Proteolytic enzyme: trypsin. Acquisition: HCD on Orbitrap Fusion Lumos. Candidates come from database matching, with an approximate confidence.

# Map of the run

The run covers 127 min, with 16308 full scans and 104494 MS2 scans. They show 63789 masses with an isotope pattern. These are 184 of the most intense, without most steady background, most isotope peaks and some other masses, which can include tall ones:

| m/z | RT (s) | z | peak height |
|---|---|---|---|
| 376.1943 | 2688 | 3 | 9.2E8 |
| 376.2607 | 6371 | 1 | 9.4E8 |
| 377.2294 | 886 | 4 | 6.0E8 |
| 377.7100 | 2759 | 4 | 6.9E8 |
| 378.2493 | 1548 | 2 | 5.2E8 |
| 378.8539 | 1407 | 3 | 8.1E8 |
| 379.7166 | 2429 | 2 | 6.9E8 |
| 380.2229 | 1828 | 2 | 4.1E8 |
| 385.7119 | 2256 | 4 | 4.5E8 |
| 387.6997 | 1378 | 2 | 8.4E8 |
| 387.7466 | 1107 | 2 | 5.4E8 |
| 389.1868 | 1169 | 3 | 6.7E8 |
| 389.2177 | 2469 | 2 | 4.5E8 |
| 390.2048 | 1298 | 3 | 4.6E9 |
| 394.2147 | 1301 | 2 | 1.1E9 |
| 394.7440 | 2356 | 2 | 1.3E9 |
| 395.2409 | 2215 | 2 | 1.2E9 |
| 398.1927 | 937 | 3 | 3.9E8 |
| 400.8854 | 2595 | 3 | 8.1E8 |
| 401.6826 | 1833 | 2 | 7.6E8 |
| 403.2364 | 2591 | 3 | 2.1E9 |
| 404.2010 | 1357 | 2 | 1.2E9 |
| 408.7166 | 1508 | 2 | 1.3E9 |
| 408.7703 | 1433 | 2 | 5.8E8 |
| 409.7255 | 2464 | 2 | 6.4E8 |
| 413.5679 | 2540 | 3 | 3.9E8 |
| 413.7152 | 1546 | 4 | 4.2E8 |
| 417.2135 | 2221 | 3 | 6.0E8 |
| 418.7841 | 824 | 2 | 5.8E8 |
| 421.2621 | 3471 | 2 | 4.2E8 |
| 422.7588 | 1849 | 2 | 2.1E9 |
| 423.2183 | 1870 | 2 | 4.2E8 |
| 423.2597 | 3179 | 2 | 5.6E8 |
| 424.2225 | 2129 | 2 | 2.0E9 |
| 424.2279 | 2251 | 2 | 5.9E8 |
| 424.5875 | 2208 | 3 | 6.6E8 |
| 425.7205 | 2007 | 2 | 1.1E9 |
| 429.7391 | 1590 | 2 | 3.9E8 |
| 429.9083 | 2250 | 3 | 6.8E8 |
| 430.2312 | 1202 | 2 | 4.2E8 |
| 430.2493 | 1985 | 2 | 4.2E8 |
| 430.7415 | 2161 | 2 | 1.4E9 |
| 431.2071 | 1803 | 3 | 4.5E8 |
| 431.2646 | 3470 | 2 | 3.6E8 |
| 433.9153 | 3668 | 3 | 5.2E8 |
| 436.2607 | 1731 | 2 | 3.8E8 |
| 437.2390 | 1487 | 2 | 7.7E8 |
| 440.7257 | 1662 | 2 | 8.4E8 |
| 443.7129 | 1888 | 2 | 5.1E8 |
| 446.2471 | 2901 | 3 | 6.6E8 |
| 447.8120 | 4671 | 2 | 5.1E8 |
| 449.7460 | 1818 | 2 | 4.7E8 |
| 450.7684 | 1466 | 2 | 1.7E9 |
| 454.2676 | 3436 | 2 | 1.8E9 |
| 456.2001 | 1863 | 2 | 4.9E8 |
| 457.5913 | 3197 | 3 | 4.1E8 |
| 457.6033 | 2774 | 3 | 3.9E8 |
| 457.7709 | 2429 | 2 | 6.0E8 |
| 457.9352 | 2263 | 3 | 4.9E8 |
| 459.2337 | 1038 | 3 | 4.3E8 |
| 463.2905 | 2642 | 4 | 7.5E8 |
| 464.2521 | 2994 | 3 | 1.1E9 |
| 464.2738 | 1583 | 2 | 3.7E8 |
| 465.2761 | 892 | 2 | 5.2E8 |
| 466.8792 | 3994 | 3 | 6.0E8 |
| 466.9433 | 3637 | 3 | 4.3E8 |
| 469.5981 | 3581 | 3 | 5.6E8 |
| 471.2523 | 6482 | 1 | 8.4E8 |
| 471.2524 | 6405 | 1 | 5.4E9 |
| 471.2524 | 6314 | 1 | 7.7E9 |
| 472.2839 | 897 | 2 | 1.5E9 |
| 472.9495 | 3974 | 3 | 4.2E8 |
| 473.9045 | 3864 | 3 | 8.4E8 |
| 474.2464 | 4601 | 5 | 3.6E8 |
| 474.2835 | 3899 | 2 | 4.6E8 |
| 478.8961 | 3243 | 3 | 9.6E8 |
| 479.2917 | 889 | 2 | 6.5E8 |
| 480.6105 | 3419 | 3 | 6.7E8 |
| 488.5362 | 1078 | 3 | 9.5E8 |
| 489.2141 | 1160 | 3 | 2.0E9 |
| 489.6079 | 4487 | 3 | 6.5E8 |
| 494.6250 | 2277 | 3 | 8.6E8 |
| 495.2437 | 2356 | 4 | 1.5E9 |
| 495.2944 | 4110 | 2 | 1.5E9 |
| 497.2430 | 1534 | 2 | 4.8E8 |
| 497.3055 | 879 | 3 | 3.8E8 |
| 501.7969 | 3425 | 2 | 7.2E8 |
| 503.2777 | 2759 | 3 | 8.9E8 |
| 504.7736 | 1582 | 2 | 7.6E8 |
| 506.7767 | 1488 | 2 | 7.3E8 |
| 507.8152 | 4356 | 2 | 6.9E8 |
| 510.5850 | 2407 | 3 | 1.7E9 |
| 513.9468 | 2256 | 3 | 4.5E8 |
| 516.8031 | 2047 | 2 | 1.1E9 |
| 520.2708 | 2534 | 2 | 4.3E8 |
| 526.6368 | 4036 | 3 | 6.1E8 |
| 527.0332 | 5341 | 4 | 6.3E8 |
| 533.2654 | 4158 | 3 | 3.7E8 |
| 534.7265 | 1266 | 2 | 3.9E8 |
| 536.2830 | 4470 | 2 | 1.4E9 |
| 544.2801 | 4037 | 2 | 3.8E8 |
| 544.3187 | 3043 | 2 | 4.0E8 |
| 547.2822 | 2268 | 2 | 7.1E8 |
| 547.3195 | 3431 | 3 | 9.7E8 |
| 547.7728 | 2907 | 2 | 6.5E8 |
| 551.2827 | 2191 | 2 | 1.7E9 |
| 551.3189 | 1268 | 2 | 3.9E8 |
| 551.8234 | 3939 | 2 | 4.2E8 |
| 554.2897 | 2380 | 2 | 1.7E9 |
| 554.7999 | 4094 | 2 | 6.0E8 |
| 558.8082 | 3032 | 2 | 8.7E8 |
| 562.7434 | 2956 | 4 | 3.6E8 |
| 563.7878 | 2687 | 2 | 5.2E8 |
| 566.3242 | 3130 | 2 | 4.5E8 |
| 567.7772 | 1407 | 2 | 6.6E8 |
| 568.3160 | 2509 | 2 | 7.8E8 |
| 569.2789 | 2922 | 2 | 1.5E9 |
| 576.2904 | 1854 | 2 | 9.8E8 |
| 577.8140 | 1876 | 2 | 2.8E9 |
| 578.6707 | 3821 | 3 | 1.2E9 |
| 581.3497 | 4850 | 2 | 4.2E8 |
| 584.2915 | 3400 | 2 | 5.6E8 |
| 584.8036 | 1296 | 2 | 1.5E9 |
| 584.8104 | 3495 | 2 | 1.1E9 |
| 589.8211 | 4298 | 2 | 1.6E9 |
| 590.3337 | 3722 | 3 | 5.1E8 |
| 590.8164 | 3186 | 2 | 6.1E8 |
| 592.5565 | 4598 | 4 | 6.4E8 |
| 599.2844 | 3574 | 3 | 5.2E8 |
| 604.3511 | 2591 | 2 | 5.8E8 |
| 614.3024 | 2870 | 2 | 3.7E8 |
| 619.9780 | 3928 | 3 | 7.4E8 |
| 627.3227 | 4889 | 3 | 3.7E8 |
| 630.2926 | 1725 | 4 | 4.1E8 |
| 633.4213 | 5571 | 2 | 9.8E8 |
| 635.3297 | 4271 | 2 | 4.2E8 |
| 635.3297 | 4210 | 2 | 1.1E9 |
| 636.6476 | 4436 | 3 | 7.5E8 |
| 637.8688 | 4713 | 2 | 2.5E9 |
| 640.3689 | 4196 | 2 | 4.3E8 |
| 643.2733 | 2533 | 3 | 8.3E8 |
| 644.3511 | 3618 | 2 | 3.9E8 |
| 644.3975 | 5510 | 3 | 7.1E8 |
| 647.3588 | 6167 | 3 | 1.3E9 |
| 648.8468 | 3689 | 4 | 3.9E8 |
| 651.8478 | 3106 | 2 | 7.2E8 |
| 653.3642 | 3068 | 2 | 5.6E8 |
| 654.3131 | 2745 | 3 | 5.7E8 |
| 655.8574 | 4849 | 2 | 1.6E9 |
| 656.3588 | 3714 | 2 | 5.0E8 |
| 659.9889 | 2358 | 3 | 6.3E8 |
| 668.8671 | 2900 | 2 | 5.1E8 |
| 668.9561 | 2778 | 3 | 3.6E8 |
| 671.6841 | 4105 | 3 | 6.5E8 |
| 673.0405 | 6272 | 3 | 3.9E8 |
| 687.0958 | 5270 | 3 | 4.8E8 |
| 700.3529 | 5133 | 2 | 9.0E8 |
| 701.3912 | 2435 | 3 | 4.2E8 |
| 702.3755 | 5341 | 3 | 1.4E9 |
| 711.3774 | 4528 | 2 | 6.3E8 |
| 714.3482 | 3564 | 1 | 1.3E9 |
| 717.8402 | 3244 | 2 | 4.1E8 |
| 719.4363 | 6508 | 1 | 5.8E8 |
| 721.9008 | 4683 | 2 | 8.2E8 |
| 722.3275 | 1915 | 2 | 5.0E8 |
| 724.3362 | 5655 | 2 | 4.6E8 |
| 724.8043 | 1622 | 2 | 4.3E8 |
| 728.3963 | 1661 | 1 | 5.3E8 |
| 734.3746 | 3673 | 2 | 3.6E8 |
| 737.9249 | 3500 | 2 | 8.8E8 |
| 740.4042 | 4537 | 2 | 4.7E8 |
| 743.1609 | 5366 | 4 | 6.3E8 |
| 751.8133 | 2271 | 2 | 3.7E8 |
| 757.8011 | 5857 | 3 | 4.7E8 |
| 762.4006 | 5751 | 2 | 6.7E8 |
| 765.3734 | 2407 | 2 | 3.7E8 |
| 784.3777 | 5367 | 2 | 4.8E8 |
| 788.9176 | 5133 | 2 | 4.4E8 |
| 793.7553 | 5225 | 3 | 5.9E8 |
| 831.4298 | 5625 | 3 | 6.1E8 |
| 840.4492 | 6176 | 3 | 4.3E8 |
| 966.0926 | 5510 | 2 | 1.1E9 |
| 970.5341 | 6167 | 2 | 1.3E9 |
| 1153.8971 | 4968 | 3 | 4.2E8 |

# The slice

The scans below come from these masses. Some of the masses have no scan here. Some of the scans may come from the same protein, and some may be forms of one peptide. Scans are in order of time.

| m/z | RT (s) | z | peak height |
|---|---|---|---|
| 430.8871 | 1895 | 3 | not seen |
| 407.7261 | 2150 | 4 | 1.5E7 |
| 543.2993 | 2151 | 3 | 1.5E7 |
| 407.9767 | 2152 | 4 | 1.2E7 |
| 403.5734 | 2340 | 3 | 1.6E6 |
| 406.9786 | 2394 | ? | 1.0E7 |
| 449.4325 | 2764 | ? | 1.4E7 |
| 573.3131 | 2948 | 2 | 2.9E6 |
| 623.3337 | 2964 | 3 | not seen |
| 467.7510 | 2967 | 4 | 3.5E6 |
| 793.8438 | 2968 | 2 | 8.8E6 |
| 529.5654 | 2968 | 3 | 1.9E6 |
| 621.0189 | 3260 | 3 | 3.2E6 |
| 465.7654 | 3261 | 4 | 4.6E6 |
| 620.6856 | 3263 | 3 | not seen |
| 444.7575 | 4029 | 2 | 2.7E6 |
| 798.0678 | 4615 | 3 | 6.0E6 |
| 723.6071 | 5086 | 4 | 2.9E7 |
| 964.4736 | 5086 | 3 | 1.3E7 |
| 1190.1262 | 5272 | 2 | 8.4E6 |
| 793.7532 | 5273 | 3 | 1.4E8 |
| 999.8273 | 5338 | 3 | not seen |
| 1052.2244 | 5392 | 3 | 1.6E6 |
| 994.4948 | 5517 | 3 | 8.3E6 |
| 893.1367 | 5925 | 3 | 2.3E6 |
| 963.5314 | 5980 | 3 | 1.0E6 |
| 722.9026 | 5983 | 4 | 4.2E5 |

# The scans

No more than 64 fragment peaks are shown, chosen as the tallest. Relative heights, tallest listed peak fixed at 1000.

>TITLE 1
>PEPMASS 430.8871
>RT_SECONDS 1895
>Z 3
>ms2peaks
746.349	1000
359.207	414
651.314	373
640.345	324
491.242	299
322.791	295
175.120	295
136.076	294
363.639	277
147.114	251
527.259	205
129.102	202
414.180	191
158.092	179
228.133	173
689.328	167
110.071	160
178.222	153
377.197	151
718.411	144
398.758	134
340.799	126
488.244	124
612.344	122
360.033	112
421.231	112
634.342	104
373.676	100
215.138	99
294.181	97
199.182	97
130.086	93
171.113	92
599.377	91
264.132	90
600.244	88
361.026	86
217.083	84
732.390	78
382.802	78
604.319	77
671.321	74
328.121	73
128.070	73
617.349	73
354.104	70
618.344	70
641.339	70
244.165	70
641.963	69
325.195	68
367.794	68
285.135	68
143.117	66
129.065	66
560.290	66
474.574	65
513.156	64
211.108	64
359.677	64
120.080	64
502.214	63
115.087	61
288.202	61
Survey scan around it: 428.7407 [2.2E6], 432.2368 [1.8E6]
Annotation:
175.120,y1
359.207,y3
488.244,y4
651.314,y5
527.259,b5
264.132,b5(2+)
640.345,b6
158.092,y1-NH3
612.344,a6
136.076,imm. Y
Peptide candidates:
* SRGEPLYEPSR (98%)

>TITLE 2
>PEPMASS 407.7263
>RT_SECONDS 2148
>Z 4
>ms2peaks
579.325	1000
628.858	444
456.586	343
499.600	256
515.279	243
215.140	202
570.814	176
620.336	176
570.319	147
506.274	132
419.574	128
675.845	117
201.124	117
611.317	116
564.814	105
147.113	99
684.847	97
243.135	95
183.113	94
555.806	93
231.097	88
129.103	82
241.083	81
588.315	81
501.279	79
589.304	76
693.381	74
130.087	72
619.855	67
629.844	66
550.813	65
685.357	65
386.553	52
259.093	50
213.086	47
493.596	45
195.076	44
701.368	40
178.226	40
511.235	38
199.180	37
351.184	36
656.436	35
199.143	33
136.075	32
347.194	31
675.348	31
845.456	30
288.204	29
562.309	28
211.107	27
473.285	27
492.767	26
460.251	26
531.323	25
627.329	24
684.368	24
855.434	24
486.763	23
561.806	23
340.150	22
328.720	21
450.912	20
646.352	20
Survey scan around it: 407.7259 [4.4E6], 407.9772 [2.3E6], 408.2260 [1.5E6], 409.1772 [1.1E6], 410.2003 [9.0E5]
Annotation:
147.113,y1
531.323,y4
646.352,y5
845.456,y7
501.279,y8(2+)
550.813,y9(2+)
579.325,y10(2+)
386.553,y10(3+)
628.858,y11(2+)
419.574,y11(3+)
693.381,y12(2+)
347.194,y12(4+)
243.135,b2
129.103,y1-H2O
130.087,y1-NH3
492.767,y8-NH3(2+)
570.319,y10-H2O(2+)
570.814,y10-NH3(2+)
619.855,y11-H2O(2+)
684.368,y12-H2O(2+)
215.140,a2
231.097,int. EE-CO
241.083,int. EE-H2O
259.093,int. EE
Peptide candidates:
* LEEVGVRAQDRLDK (99%)

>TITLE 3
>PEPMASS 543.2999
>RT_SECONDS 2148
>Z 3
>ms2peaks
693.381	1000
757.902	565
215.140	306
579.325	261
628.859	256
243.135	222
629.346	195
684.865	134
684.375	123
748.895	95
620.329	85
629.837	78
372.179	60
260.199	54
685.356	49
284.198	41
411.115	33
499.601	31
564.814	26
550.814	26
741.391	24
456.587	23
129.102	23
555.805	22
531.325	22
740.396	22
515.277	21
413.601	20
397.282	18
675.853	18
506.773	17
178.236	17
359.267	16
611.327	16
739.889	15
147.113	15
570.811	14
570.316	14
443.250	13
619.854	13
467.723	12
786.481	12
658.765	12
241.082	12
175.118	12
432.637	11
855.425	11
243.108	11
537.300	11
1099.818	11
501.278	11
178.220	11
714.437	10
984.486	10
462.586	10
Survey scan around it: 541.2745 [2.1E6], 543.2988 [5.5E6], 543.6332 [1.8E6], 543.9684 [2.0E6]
The same neutral mass as scan 2, in a different charge state and at about the same time. Recurring here: that scan's b2, y1, y4, y8(2+), y9(2+), y10(2+), y11(2+) and y12(2+).
Annotation:
147.113,y1
531.325,y4
501.278,y8(2+)
550.814,y9(2+)
579.325,y10(2+)
628.859,y11(2+)
693.381,y12(2+)
757.902,y13(2+)
243.135,b2
372.179,b3
741.391,b13(2+)
129.102,y1-H2O
570.316,y10-H2O(2+)
570.811,y10-NH3(2+)
619.854,y11-H2O(2+)
684.375,y12-H2O(2+)
684.865,y12-NH3(2+)
748.895,y13-H2O(2+)
215.140,a2
537.300,prec-H2O(3+)
Peptide candidates:
* LEEVGVRAQDRLDK (99%)

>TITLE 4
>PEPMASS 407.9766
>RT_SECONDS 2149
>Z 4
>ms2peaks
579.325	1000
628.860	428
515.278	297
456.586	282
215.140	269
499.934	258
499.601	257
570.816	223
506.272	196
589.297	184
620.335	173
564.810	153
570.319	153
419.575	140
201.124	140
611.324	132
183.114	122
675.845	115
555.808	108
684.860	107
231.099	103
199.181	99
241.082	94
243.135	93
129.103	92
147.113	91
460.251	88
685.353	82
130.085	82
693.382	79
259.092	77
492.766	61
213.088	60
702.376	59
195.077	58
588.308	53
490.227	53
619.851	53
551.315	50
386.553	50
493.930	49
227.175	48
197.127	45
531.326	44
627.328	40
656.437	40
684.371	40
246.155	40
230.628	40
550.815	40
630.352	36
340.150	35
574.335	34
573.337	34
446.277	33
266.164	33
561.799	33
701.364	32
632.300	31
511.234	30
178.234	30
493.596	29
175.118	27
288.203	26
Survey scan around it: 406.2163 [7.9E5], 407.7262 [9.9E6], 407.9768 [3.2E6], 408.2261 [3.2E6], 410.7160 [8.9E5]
Annotation:
147.113,y1
531.326,y4
266.164,y4(2+)
550.815,y9(2+)
579.325,y10(2+)
386.553,y10(3+)
628.860,y11(2+)
419.575,y11(3+)
693.382,y12(2+)
243.135,b2
129.103,y1-H2O
130.085,y1-NH3
492.766,y8-NH3(2+)
570.319,y10-H2O(2+)
570.816,y10-NH3(2+)
619.851,y11-H2O(2+)
684.371,y12-H2O(2+)
215.140,a2
231.099,int. EE-CO
241.082,int. EE-H2O
259.092,int. EE
551.315,y9(2+) M+1
Peptide candidates:
* LEEVGVRAQDRLDK picked at isotope +1 (99%)

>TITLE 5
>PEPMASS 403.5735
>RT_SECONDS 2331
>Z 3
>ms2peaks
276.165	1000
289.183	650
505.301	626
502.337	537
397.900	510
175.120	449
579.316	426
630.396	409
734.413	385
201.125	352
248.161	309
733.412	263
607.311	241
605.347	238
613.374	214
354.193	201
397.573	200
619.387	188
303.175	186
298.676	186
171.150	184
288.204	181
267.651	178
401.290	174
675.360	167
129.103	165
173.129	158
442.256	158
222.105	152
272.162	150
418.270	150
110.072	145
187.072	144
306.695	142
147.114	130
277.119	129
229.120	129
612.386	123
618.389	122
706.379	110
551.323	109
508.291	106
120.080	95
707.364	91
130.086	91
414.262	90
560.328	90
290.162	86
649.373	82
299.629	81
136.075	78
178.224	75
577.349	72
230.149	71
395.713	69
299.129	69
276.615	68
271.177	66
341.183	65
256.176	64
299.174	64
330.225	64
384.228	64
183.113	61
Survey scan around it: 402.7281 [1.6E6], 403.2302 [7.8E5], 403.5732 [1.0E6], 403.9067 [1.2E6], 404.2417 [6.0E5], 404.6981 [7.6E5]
Annotation:
175.120,y1
288.204,y2
401.290,y3
502.337,y4
630.396,y5
384.228,y6(2+)
256.176,b2
442.256,b3
579.316,b4
290.162,b4(2+)
707.364,b5
354.193,b5(2+)
271.177,y2-NH3
612.386,y5-H2O
613.374,y5-NH3
306.695,y5-H2O(2+)
120.080,b2-NH3(2+)
395.713,b6-H2O(2+)
414.262,a3
551.323,a4
397.573,prec-H2O(3+)
397.900,prec-NH3(3+)
110.072,imm. H
Peptide candidates:
* RVWHQTLLR (99%)

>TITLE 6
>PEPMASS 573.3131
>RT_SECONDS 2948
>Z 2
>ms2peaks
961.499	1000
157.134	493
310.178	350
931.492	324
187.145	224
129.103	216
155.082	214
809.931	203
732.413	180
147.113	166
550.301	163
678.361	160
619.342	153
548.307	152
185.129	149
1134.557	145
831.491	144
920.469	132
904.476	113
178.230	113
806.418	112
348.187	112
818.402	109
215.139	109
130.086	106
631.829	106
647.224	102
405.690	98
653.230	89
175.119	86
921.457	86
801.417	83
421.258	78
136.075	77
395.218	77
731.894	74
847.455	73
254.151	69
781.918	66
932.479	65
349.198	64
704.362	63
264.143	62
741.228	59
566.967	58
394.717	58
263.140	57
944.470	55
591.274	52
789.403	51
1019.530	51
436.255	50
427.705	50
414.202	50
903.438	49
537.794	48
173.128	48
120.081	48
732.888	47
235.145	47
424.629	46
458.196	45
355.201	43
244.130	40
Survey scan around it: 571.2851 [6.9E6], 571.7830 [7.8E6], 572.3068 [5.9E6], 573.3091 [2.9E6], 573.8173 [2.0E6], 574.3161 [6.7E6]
Annotation:
147.113,y1
348.187,y3
548.307,y5
619.342,y6
310.178,y6(2+)
847.455,y8
904.476,y9
961.499,y10
537.794,y11(2+)
185.129,b2
414.202,b5
129.103,y1-H2O
130.086,y1-NH3
944.470,y10-NH3
157.134,a2
Peptide candidates:
* ALGGDLASINSK (99%)

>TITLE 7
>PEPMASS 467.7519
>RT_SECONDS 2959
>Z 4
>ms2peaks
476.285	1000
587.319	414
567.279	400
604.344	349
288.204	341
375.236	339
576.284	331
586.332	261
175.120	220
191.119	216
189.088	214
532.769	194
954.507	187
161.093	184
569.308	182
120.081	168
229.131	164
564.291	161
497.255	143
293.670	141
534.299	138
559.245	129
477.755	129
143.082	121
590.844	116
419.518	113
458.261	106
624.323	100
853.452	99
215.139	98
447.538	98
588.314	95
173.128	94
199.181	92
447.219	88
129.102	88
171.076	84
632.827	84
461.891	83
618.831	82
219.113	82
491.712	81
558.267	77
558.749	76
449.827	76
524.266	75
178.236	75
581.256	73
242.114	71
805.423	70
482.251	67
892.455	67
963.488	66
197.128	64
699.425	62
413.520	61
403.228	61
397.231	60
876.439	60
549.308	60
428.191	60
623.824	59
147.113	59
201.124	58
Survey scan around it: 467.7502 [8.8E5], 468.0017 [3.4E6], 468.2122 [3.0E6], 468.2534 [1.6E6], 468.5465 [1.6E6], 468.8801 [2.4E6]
Annotation:
175.120,y1
288.204,y2
375.236,y3
476.285,y4
604.344,y5
189.088,b2
497.255,b9(2+)
532.769,b10(2+)
576.284,b11(2+)
632.827,b12(2+)
586.332,y5-H2O
587.319,y5-NH3
293.670,y5-H2O(2+)
171.076,b2-H2O
242.114,b3-H2O
564.291,b6-H2O
567.279,b11-H2O(2+)
623.824,b12-H2O(2+)
161.093,a2
173.128,int. SL-CO
201.124,int. SL
Peptide candidates:
* STAGKHPWQASLQTSLR (99%)

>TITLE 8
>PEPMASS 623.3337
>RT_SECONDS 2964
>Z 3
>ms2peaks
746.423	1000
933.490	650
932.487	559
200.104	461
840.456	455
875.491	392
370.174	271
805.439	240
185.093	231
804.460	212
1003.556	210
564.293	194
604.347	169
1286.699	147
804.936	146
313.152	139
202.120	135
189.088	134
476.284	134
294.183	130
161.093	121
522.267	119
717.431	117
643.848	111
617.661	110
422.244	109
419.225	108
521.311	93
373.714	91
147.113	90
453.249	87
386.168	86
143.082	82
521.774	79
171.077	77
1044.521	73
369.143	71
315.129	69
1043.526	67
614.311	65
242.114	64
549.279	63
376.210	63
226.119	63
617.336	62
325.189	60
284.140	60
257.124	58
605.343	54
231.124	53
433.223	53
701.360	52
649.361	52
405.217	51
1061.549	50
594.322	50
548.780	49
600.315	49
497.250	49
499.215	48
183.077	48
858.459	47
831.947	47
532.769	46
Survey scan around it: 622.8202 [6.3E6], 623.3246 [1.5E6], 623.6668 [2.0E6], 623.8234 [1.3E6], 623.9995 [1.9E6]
Same neutral mass as scan 7, in a different charge state and at about the same time. Shared peaks include scan 7's b2, b9(2+), b10(2+), y4 and y5.
Annotation:
476.284,y4
604.347,y5
717.431,y6
804.460,y7
875.491,y8
1003.556,y9
1286.699,y11
643.848,y11(2+)
804.936,y14(2+)
840.456,y15(2+)
594.322,y16(3+)
189.088,b2
433.223,b8(2+)
497.250,b9(2+)
532.769,b10(2+)
831.947,y15-NH3(2+)
171.077,b2-H2O
242.114,b3-H2O
564.293,b6-H2O
161.093,a2
617.336,prec-H2O(3+)
617.661,prec-NH3(3+)
805.439,y14(2+) M+1
Peptide candidates:
* STAGKHPWQASLQTSLR (99%)

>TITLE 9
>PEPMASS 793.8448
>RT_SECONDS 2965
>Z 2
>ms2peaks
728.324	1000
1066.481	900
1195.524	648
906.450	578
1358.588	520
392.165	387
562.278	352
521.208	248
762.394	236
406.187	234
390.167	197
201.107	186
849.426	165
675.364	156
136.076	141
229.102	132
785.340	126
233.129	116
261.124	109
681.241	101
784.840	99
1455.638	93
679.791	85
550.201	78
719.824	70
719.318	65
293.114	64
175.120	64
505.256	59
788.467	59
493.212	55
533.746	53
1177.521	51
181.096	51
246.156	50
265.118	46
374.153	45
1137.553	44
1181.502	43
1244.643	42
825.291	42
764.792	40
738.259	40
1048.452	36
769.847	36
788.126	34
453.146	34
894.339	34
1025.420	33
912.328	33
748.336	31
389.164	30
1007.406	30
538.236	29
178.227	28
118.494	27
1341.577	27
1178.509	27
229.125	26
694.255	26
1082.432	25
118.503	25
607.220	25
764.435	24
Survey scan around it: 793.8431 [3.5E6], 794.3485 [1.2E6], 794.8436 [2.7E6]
Annotation:
175.120,y1
246.156,y2
406.187,y3
505.256,y4
562.278,y5
675.364,y6
762.394,y7
849.426,y8
906.450,y9
1066.481,y10
533.746,y10(2+)
1195.524,y11
1358.588,y12
679.791,y12(2+)
1455.638,y13
728.324,y13(2+)
229.102,b2
392.165,b3
521.208,b4
681.241,b5
738.259,b6
825.291,b7
912.328,b8
1025.420,b9
1082.432,b10
1181.502,b11
389.164,y3-NH3
1177.521,y11-H2O
1178.509,y11-NH3
719.318,y13-H2O(2+)
374.153,b3-H2O
1007.406,b9-H2O
201.107,a2
493.212,a4
784.840,prec-H2O(2+)
785.340,prec-NH3(2+)
233.129,int. PY-CO
261.124,int. PY
265.118,int. YE-CO
293.114,int. YE
390.167,int. PYE
453.146,int. YEC[+57.0215]
550.201,int. PYEC[+57.0215]
607.220,int. PYEC[+57.0215]G
694.255,int. PYEC[+57.0215]GS
136.076,imm. Y
719.824,y13-H2O(2+) M+1
Peptide candidates:
* MPYEC[+57.0215]GSSLGVC[+57.0215]AR (99%)

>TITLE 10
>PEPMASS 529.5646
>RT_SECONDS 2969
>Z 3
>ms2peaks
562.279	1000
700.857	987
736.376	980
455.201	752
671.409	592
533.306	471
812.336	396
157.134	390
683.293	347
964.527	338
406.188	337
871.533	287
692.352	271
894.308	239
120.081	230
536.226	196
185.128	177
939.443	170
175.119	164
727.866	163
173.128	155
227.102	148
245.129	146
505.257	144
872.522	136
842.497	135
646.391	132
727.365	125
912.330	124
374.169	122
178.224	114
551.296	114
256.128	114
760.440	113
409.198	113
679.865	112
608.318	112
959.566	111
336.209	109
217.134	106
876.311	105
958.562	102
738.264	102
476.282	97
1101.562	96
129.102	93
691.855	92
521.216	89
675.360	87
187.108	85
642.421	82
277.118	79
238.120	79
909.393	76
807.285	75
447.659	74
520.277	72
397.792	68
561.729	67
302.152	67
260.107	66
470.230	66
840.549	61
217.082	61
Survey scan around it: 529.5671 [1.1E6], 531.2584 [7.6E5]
The same neutral mass as scan 9, at another charge and at about the same time. The peaks in common include that scan's b4, b6, b8, y1, y3, y4, y5 and y6.
Annotation:
175.119,y1
406.188,y3
505.257,y4
562.279,y5
675.360,y6
521.216,b4
738.264,b6
912.330,b8
807.285,b7-H2O
894.308,b8-H2O
Peptide candidates:
* MPYEC[+57.0215]GSSLGVC[+57.0215]AR (99%)
Probably mixed in: LAGQNHGFNLGTTVR/3 at m/z 528.95, with b2 185.128, y4 476.282, y5 533.306, y6 646.391, b9 939.443, y9 964.527

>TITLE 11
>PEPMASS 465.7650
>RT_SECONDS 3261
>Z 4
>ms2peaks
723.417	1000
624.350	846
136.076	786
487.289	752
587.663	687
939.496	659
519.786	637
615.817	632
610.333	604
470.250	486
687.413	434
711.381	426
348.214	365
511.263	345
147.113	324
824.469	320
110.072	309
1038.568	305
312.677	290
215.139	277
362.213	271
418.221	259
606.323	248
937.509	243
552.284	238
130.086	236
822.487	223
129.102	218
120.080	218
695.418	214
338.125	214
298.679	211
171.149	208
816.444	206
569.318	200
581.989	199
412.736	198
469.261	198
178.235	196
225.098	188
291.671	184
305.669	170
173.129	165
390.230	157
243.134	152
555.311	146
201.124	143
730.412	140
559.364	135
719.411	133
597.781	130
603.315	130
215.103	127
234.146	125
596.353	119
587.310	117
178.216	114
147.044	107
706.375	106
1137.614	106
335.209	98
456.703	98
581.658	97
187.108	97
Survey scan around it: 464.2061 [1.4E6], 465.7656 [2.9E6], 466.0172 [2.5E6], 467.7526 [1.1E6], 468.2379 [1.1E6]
Annotation:
147.113,y1
234.146,y2
487.289,y5
624.350,y6
312.677,y6(2+)
711.381,y7
824.469,y8
412.736,y8(2+)
939.496,y9
470.250,y9(2+)
1038.568,y10
519.786,y10(2+)
569.318,y11(2+)
555.311,y15(3+)
587.663,y16(3+)
610.333,b5
305.669,b5(2+)
723.417,b6
362.213,b6(2+)
822.487,b7
129.102,y1-H2O
130.086,y1-NH3
187.108,y4-NH3(2+)
695.418,a6
173.129,int. LS-CO
201.124,int. LS
215.103,int. VD
225.098,int. SH
511.263,int. PREQ
110.072,imm. H
Peptide candidates:
* VPREQIVVDLSHPGVSK (99%)

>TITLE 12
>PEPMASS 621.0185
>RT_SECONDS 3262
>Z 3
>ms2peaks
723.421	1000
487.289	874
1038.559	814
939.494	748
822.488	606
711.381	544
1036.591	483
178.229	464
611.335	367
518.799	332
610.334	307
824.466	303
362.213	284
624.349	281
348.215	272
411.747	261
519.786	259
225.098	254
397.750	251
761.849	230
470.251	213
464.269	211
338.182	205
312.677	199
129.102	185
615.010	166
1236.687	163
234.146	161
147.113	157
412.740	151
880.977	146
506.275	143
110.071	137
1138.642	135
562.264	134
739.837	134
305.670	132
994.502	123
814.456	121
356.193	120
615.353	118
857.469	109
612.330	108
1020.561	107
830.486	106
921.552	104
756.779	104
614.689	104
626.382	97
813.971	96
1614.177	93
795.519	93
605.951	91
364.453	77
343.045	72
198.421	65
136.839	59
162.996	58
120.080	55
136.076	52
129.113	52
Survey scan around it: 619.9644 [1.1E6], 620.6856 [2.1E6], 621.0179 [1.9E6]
Annotation:
147.113,y1
234.146,y2
487.289,y5
624.349,y6
312.677,y6(2+)
711.381,y7
356.193,y7(2+)
824.466,y8
412.740,y8(2+)
939.494,y9
470.251,y9(2+)
1038.559,y10
519.786,y10(2+)
880.977,y16(2+)
610.334,b5
305.670,b5(2+)
723.421,b6
362.213,b6(2+)
822.488,b7
411.747,b7(2+)
921.552,b8
1036.591,b9
518.799,b9(2+)
1236.687,b11
857.469,b16(2+)
129.102,y1-H2O
1020.561,y10-H2O
464.269,b4-H2O
614.689,prec-H2O(3+)
615.010,prec-NH3(3+)
225.098,int. SH
338.182,int. LSH
110.071,imm. H
129.113,imm. R
611.335,b5 M+1
Peptide candidates:
* VPREQIVVDLSHPGVSK picked at isotope +1 (99%)

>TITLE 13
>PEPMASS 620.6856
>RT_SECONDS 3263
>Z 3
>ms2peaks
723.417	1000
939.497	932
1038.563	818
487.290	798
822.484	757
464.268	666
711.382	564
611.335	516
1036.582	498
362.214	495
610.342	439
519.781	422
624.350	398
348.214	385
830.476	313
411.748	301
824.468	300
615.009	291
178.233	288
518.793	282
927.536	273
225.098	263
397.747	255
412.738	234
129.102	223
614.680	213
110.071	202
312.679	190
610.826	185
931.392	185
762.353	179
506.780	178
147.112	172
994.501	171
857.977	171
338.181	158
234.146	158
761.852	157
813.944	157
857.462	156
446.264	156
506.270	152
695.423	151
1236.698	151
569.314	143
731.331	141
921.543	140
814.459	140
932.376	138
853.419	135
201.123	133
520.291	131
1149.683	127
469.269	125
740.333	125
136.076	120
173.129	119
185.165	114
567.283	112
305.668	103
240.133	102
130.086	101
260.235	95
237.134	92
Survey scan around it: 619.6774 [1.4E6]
The same neutral mass as scan 11, at another charge and at about the same time. Shared peaks include that scan's y6(2+), y7, y8, y8(2+), y9, y10, y10(2+) and y11(2+).
Annotation:
147.112,y1
234.146,y2
487.290,y5
624.350,y6
312.679,y6(2+)
711.382,y7
824.468,y8
412.738,y8(2+)
939.497,y9
1038.563,y10
519.781,y10(2+)
569.314,y11(2+)
610.342,b5
305.668,b5(2+)
723.417,b6
362.214,b6(2+)
822.484,b7
411.748,b7(2+)
921.543,b8
1036.582,b9
518.793,b9(2+)
1149.683,b10
1236.698,b11
813.944,b15(2+)
857.462,b16(2+)
129.102,y1-H2O
130.086,y1-NH3
464.268,b4-H2O
695.423,a6
614.680,prec-H2O(3+)
615.009,prec-NH3(3+)
173.129,int. LS-CO
201.123,int. LS
225.098,int. SH
338.181,int. LSH
110.071,imm. H
Peptide candidates:
* VPREQIVVDLSHPGVSK (99%)

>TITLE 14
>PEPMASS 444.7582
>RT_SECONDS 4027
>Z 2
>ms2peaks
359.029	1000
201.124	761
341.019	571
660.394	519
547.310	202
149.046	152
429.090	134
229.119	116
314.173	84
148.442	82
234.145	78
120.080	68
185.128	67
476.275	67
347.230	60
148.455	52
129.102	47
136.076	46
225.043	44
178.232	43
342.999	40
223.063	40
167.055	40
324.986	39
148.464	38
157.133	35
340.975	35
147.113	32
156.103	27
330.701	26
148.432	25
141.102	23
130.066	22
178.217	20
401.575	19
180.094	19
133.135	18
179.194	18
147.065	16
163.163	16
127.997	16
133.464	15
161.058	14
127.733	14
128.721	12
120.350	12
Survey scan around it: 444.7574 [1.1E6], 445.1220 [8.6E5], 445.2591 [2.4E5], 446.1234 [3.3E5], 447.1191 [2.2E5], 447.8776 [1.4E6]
Annotation:
147.113,y1
234.145,y2
347.230,y3
476.275,y4
547.310,y5
660.394,y6
330.701,y6(2+)
229.119,b2
129.102,y1-H2O
201.124,a2
314.173,int. LAE
Peptide candidates:
* DILAELSK (99%)

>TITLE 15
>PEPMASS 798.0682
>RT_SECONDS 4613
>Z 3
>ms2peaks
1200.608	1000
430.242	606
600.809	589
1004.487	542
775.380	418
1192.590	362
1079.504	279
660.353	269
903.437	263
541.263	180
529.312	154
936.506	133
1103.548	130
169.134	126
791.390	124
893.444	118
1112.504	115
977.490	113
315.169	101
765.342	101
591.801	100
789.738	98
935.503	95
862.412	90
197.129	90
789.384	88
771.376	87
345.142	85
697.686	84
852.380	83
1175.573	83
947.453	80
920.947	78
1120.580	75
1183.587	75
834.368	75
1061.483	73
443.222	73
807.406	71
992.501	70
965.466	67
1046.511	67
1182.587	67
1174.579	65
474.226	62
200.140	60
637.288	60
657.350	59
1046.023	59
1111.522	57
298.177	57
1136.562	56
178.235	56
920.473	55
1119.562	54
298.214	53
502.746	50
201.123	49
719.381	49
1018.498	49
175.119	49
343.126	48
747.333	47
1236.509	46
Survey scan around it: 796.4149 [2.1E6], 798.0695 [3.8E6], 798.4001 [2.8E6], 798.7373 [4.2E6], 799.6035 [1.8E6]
Annotation:
175.119,y1
430.242,y4
529.312,y5
660.353,y6
775.380,y7
903.437,y8
1004.487,y9
502.746,y9(2+)
1103.548,y10
1200.608,y11
600.809,y11(2+)
657.350,y12(2+)
201.123,b2
474.226,b5
637.288,b6
765.342,b7
852.380,b8
965.466,b9
1079.504,b10
1192.590,b11
443.222,y8-H2O(2+)
1182.587,y11-H2O
1183.587,y11-NH3
591.801,y11-H2O(2+)
747.333,b7-H2O
834.368,b8-H2O
947.453,b9-H2O
1061.483,b10-H2O
1174.579,b11-H2O
1175.573,b11-NH3
169.134,int. PV-CO
197.129,int. PV
298.177,int. PVT
315.169,int. SIN
345.142,int. TQD
541.263,int. PVTQD
Peptide candidates:
* LSDSAYQSINIPVTQDMVPSAR (99%)

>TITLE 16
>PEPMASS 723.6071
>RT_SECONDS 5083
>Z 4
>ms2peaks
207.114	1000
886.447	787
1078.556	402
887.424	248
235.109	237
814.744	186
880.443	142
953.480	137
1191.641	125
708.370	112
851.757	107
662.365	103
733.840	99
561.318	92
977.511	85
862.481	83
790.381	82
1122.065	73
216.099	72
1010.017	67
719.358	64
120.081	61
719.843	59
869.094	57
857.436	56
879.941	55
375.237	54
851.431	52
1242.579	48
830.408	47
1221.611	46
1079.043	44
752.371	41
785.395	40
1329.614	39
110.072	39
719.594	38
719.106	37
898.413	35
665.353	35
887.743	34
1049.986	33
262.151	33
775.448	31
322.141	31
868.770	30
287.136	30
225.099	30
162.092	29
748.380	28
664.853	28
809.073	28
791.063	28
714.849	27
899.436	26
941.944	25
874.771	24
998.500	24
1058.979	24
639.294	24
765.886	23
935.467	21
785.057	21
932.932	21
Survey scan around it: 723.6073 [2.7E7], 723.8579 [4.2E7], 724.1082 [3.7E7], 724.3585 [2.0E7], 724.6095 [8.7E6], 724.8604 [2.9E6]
Annotation:
262.151,y2
375.237,y3
561.318,y4
662.365,y5
775.448,y6
862.481,y7
977.511,y8
1078.556,y9
1191.641,y10
664.853,y11(2+)
708.370,y12(2+)
765.886,y13(2+)
830.408,y14(2+)
879.941,y15(2+)
953.480,y16(2+)
1010.017,y17(2+)
1122.065,y19(2+)
748.380,y19(3+)
791.063,y20(3+)
1221.611,y21(2+)
814.744,y21(3+)
857.436,y22(3+)
886.447,y23(3+)
935.467,y24(3+)
235.109,b2
322.141,b3
1058.979,b19(2+)
1049.986,b19-H2O(2+)
207.114,a2
719.106,prec-H2O(4+)
216.099,int. SQ
225.099,int. SH
287.136,int. SQA
110.072,imm. H
120.081,imm. F
665.353,y11(2+) M+1
719.358,prec-H2O(4+) M+1
Peptide candidates:
* SFSQAQSHIFVEDSHITDSLTWLSR (99%)

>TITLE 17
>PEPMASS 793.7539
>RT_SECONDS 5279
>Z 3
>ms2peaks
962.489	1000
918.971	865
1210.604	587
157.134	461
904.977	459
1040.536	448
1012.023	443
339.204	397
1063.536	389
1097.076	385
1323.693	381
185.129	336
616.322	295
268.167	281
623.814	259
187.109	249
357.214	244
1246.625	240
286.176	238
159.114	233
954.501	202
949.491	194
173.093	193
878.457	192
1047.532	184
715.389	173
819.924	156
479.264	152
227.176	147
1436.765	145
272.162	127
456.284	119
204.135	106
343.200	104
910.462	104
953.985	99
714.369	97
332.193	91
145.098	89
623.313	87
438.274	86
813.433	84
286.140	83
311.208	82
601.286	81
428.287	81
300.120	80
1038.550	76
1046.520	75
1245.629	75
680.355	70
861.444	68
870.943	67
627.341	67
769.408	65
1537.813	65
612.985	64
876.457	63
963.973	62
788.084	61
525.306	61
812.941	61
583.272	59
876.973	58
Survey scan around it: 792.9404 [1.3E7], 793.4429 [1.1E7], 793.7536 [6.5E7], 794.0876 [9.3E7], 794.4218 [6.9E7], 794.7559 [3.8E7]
Annotation:
204.135,y2
332.193,y3
479.264,y4
616.322,y5
715.389,y6
878.457,y7
949.491,y8
1063.536,y9
1210.604,y10
1323.693,y11
1436.765,y12
1537.813,y13
769.408,y13(2+)
812.941,y14(2+)
918.971,y16(2+)
962.489,y17(2+)
1012.023,y18(2+)
1047.532,y19(2+)
185.129,b2
286.176,b3
357.214,b4
456.284,b5
187.109,y2-NH3
1046.520,y9-NH3
861.444,y15-H2O(2+)
910.462,y16-NH3(2+)
953.985,y17-NH3(2+)
268.167,b3-H2O
339.204,b4-H2O
438.274,b5-H2O
525.306,b6-H2O
1038.550,b11-H2O
157.134,a2
428.287,a5
788.084,prec-NH3(3+)
145.098,int. TA-CO
173.093,int. TA
227.176,int. LL
272.162,int. TAV
300.120,int. SPD
627.341,int. PDSTLL
Peptide candidates:
* ALTAVSPDSTLLFNAYVHFQGK (99%)

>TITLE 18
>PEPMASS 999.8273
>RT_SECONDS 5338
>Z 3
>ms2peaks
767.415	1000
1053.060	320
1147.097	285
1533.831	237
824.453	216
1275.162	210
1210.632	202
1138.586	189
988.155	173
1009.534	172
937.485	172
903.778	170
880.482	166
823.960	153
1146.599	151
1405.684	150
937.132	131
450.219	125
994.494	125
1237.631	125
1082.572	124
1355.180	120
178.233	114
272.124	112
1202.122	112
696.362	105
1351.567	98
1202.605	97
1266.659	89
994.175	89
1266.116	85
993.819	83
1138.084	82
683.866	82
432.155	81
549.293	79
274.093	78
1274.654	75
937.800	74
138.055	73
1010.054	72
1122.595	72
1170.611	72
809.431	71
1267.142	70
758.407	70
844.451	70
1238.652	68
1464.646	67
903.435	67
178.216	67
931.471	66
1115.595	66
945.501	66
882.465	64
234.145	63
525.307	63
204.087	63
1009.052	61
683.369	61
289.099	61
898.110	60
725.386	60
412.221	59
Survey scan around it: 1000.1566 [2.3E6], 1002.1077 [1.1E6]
Annotation:
234.145,y2
450.219,y4
549.293,y5
696.362,y6
809.431,y7
880.482,y8
1009.534,y9
1122.595,y10
1237.631,y11
683.369,y12(2+)
1533.831,y14
767.415,y14(2+)
823.960,y15(2+)
1009.052,y18(2+)
1082.572,y19(2+)
1146.599,y20(2+)
1210.632,y21(2+)
1274.654,y22(2+)
937.132,y24(3+)
1351.567,b11
1464.646,b12
758.407,y14-H2O(2+)
1138.084,y20-NH3(2+)
1202.122,y21-NH3(2+)
272.124,b3-H2O
432.155,b4-H2O
1266.116,b22-NH3(2+)
993.819,prec-H2O(3+)
289.099,int. C[+57.0215]Q
412.221,int. PAKD
525.307,int. PAKDI
683.866,y12(2+) M+1
1138.586,y20-NH3(2+) M+1
1147.097,y20(2+) M+1
1275.162,y22(2+) M+1
Peptide candidates:
* STTC[+57.0215]QQQM[+15.9949]QELLPAKDIEALFVSESK (99%)

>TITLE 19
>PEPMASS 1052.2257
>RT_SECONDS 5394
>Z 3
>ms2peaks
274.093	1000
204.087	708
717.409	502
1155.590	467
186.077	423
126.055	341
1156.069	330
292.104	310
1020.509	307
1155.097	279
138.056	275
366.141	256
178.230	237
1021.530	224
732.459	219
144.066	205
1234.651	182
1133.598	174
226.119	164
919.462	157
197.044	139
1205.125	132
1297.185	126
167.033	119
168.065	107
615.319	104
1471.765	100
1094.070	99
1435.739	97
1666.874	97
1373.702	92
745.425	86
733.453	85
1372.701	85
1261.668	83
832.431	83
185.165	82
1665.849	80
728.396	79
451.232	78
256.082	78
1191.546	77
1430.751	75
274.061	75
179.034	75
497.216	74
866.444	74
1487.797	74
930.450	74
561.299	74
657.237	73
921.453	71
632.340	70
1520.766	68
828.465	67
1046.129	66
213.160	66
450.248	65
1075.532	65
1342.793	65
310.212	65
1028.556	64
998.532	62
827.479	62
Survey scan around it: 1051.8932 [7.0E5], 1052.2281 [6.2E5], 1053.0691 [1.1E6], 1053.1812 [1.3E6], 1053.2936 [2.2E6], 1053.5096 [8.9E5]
Annotation:
450.248,y3
717.409,y6
832.431,y7
919.462,y8
1020.509,y9
1133.598,y10
1234.651,y11
1430.751,y13
1487.797,y14
1155.097,y21(2+)
213.160,b2
561.299,b5
632.340,b6
745.425,b7
1665.849,b15
451.232,y8-H2O(2+)
615.319,b6-NH3
728.396,b7-NH3
827.479,b8-NH3
185.165,a2
310.212,int. LVP
497.216,int. PFHD
1155.590,y21(2+) M+1
Peptide candidates:
* VIANYALVPFHDPDIGPVTLTSDPAVFQR picked at isotope +2 (99%)

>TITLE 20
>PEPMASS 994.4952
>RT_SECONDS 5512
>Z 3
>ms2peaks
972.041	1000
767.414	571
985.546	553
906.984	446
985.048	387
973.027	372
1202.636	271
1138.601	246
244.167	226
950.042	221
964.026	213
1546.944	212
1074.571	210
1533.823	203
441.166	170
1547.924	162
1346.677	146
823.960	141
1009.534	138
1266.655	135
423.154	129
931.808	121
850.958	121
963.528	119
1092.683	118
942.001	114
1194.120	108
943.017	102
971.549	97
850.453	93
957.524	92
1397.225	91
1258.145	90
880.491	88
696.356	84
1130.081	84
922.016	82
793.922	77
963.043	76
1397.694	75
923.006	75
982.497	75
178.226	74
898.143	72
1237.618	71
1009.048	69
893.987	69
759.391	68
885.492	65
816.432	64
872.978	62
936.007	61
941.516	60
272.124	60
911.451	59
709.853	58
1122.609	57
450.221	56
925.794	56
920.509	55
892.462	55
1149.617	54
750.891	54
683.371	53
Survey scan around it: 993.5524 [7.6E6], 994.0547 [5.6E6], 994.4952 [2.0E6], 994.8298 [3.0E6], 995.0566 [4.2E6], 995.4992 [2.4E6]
Relative to scan 18, this peptide measures about 16.00 Da lighter. The peaks in common include scan 18's y9, y10, y11, y12(2+), y14, y14(2+), y15(2+) and y18(2+). Shifted by that mass, divided by the ion's charge: that scan's y19(2+) to 1074.571, y20(2+) to 1138.601, y21(2+) to 1202.636, y22(2+) to 1266.655, y24(3+) to 931.808.
Annotation:
450.221,y4
696.356,y6
880.491,y8
1009.534,y9
1122.609,y10
1237.618,y11
683.371,y12(2+)
1533.823,y14
767.414,y14(2+)
823.960,y15(2+)
1009.048,y18(2+)
1074.571,y19(2+)
1138.601,y20(2+)
1202.636,y21(2+)
1266.655,y22(2+)
1346.677,y23(2+)
931.808,y24(3+)
936.007,y17-H2O(2+)
1130.081,y20-NH3(2+)
1194.120,y21-NH3(2+)
1258.145,y22-NH3(2+)
272.124,b3-H2O
Peptide candidates:
* STTC[+57.0215]QQQMQELLPAKDIEALFVSESK (99%)

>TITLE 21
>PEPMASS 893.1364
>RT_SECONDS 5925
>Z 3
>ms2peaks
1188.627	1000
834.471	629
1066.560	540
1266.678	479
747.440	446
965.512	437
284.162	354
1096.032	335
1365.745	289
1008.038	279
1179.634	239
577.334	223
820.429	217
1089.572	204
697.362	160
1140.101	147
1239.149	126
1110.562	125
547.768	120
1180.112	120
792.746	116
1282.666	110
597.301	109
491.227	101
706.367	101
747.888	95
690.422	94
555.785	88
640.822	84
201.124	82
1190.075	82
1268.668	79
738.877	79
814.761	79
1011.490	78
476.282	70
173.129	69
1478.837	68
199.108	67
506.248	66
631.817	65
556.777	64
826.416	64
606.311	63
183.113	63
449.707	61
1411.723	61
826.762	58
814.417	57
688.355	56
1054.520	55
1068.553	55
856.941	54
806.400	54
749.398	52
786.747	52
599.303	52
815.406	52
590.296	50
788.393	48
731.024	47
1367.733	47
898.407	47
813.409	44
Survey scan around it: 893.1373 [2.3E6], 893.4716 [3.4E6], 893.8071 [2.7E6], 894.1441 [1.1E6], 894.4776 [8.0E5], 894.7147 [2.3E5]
Annotation:
476.282,y4
577.334,y5
690.422,y6
747.440,y7
834.471,y8
965.512,y9
1066.560,y10
1179.634,y11
1266.678,y12
1365.745,y13
1478.837,y14
1008.038,y19(2+)
1089.572,y20(2+)
1140.101,y21(2+)
1188.627,y22(2+)
792.746,y22(3+)
1239.149,y23(2+)
1282.666,y24(2+)
201.124,b2
1411.723,b13
706.367,b13(2+)
856.941,b16(2+)
1180.112,y22-NH3(2+)
183.113,b2-H2O
284.162,b3-H2O
697.362,b13-H2O(2+)
173.129,a2
199.108,int. TP
Peptide candidates:
* LSTPTYGDLNHLVSLTMSGITTSLR (99%)

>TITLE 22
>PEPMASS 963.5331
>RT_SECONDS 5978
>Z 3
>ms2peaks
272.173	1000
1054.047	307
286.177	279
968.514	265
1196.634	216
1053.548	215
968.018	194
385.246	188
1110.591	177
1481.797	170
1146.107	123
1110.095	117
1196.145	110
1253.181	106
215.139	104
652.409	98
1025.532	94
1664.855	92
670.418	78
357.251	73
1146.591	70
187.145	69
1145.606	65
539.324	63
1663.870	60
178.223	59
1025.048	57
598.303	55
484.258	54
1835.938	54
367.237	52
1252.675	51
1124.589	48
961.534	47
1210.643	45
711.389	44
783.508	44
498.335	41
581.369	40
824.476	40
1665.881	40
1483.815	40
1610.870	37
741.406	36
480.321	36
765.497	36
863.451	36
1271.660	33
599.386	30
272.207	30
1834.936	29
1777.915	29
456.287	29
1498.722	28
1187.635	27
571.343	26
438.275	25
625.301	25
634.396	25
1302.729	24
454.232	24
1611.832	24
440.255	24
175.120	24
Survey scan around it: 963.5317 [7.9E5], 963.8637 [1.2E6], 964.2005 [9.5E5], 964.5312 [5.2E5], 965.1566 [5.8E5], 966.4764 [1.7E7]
Annotation:
175.120,y1
272.173,y2
484.258,y4
598.303,y5
711.389,y6
824.476,y7
961.534,y8
1124.589,y9
1271.660,y10
1481.797,y12
741.406,y12(2+)
1610.870,y13
968.018,y16(2+)
1025.048,y17(2+)
1053.548,y18(2+)
1110.095,y19(2+)
1145.606,y20(2+)
1196.145,y21(2+)
1252.675,y22(2+)
215.139,b2
286.177,b3
385.246,b4
498.335,b5
599.386,b6
670.418,b7
783.508,b8
1187.635,y21-NH3(2+)
367.237,b4-H2O
480.321,b5-H2O
581.369,b6-H2O
652.409,b7-H2O
765.497,b8-H2O
187.145,a2
357.251,a4
438.275,int. ILNP
454.232,int. PINE
968.514,y16(2+) M+1
1054.047,y18(2+) M+1
1110.591,y19(2+) M+1
1146.107,y20(2+) M+1
1253.181,y22(2+) M+1
Peptide candidates:
* TLAVITALGNPINEPLFYHILNPDPR (99%)

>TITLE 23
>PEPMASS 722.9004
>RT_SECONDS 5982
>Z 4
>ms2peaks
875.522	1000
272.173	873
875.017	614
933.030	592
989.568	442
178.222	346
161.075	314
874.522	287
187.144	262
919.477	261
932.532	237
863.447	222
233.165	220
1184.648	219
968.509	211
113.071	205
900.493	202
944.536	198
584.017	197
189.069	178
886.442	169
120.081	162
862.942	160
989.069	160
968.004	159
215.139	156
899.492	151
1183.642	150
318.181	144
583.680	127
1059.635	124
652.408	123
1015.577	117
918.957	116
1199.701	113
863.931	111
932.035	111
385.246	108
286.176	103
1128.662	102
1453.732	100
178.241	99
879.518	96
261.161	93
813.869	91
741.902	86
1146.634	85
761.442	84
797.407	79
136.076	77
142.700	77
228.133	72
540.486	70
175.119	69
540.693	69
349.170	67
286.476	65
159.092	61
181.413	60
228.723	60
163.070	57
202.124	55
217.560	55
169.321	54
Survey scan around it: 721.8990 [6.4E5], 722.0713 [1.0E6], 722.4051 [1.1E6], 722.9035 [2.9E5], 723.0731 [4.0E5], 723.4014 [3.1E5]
Same neutral mass as scan 22, in a different charge state and at about the same time. Shared peaks include that scan's b2, b3, b4, y1, y2 and y16(2+).
Annotation:
175.119,y1
272.173,y2
862.942,y14(2+)
919.477,y15(2+)
968.004,y16(2+)
215.139,b2
286.176,b3
385.246,b4
797.407,y13-NH3(2+)
652.408,b7-H2O
187.144,a2
120.081,imm. F
136.076,imm. Y
863.447,y14(2+) M+1
968.509,y16(2+) M+1
Peptide candidates:
* TLAVITALGNPINEPLFYHILNPDPR (90%)

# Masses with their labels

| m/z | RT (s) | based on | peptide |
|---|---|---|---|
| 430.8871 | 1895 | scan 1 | SRGEPLYEPSR |
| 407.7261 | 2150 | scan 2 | LEEVGVRAQDRLDK |
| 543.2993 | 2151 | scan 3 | LEEVGVRAQDRLDK |
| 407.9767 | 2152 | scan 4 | LEEVGVRAQDRLDK picked at isotope +1 |
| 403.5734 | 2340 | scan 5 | RVWHQTLLR |
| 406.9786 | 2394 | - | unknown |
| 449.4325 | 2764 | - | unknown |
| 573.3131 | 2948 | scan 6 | ALGGDLASINSK |
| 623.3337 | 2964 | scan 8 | STAGKHPWQASLQTSLR |
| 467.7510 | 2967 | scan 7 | STAGKHPWQASLQTSLR |
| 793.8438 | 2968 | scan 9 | MPYEC[+57.0215]GSSLGVC[+57.0215]AR |
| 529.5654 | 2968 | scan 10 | MPYEC[+57.0215]GSSLGVC[+57.0215]AR |
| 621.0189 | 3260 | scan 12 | VPREQIVVDLSHPGVSK picked at isotope +1 |
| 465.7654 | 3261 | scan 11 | VPREQIVVDLSHPGVSK |
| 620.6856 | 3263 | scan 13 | VPREQIVVDLSHPGVSK |
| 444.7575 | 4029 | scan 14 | DILAELSK |
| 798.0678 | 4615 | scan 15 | LSDSAYQSINIPVTQDMVPSAR |
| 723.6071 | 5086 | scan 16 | SFSQAQSHIFVEDSHITDSLTWLSR |
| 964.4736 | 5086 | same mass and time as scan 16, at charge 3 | SFSQAQSHIFVEDSHITDSLTWLSR |
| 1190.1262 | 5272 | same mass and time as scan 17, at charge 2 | ALTAVSPDSTLLFNAYVHFQGK |
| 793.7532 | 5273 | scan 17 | ALTAVSPDSTLLFNAYVHFQGK |
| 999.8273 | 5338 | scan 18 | STTC[+57.0215]QQQM[+15.9949]QELLPAKDIEALFVSESK |
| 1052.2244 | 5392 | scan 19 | VIANYALVPFHDPDIGPVTLTSDPAVFQR picked at isotope +2 |
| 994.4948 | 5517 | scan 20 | STTC[+57.0215]QQQMQELLPAKDIEALFVSESK |
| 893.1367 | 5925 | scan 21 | LSTPTYGDLNHLVSLTMSGITTSLR |
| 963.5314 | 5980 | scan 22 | TLAVITALGNPINEPLFYHILNPDPR |
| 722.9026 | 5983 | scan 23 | TLAVITALGNPINEPLFYHILNPDPR |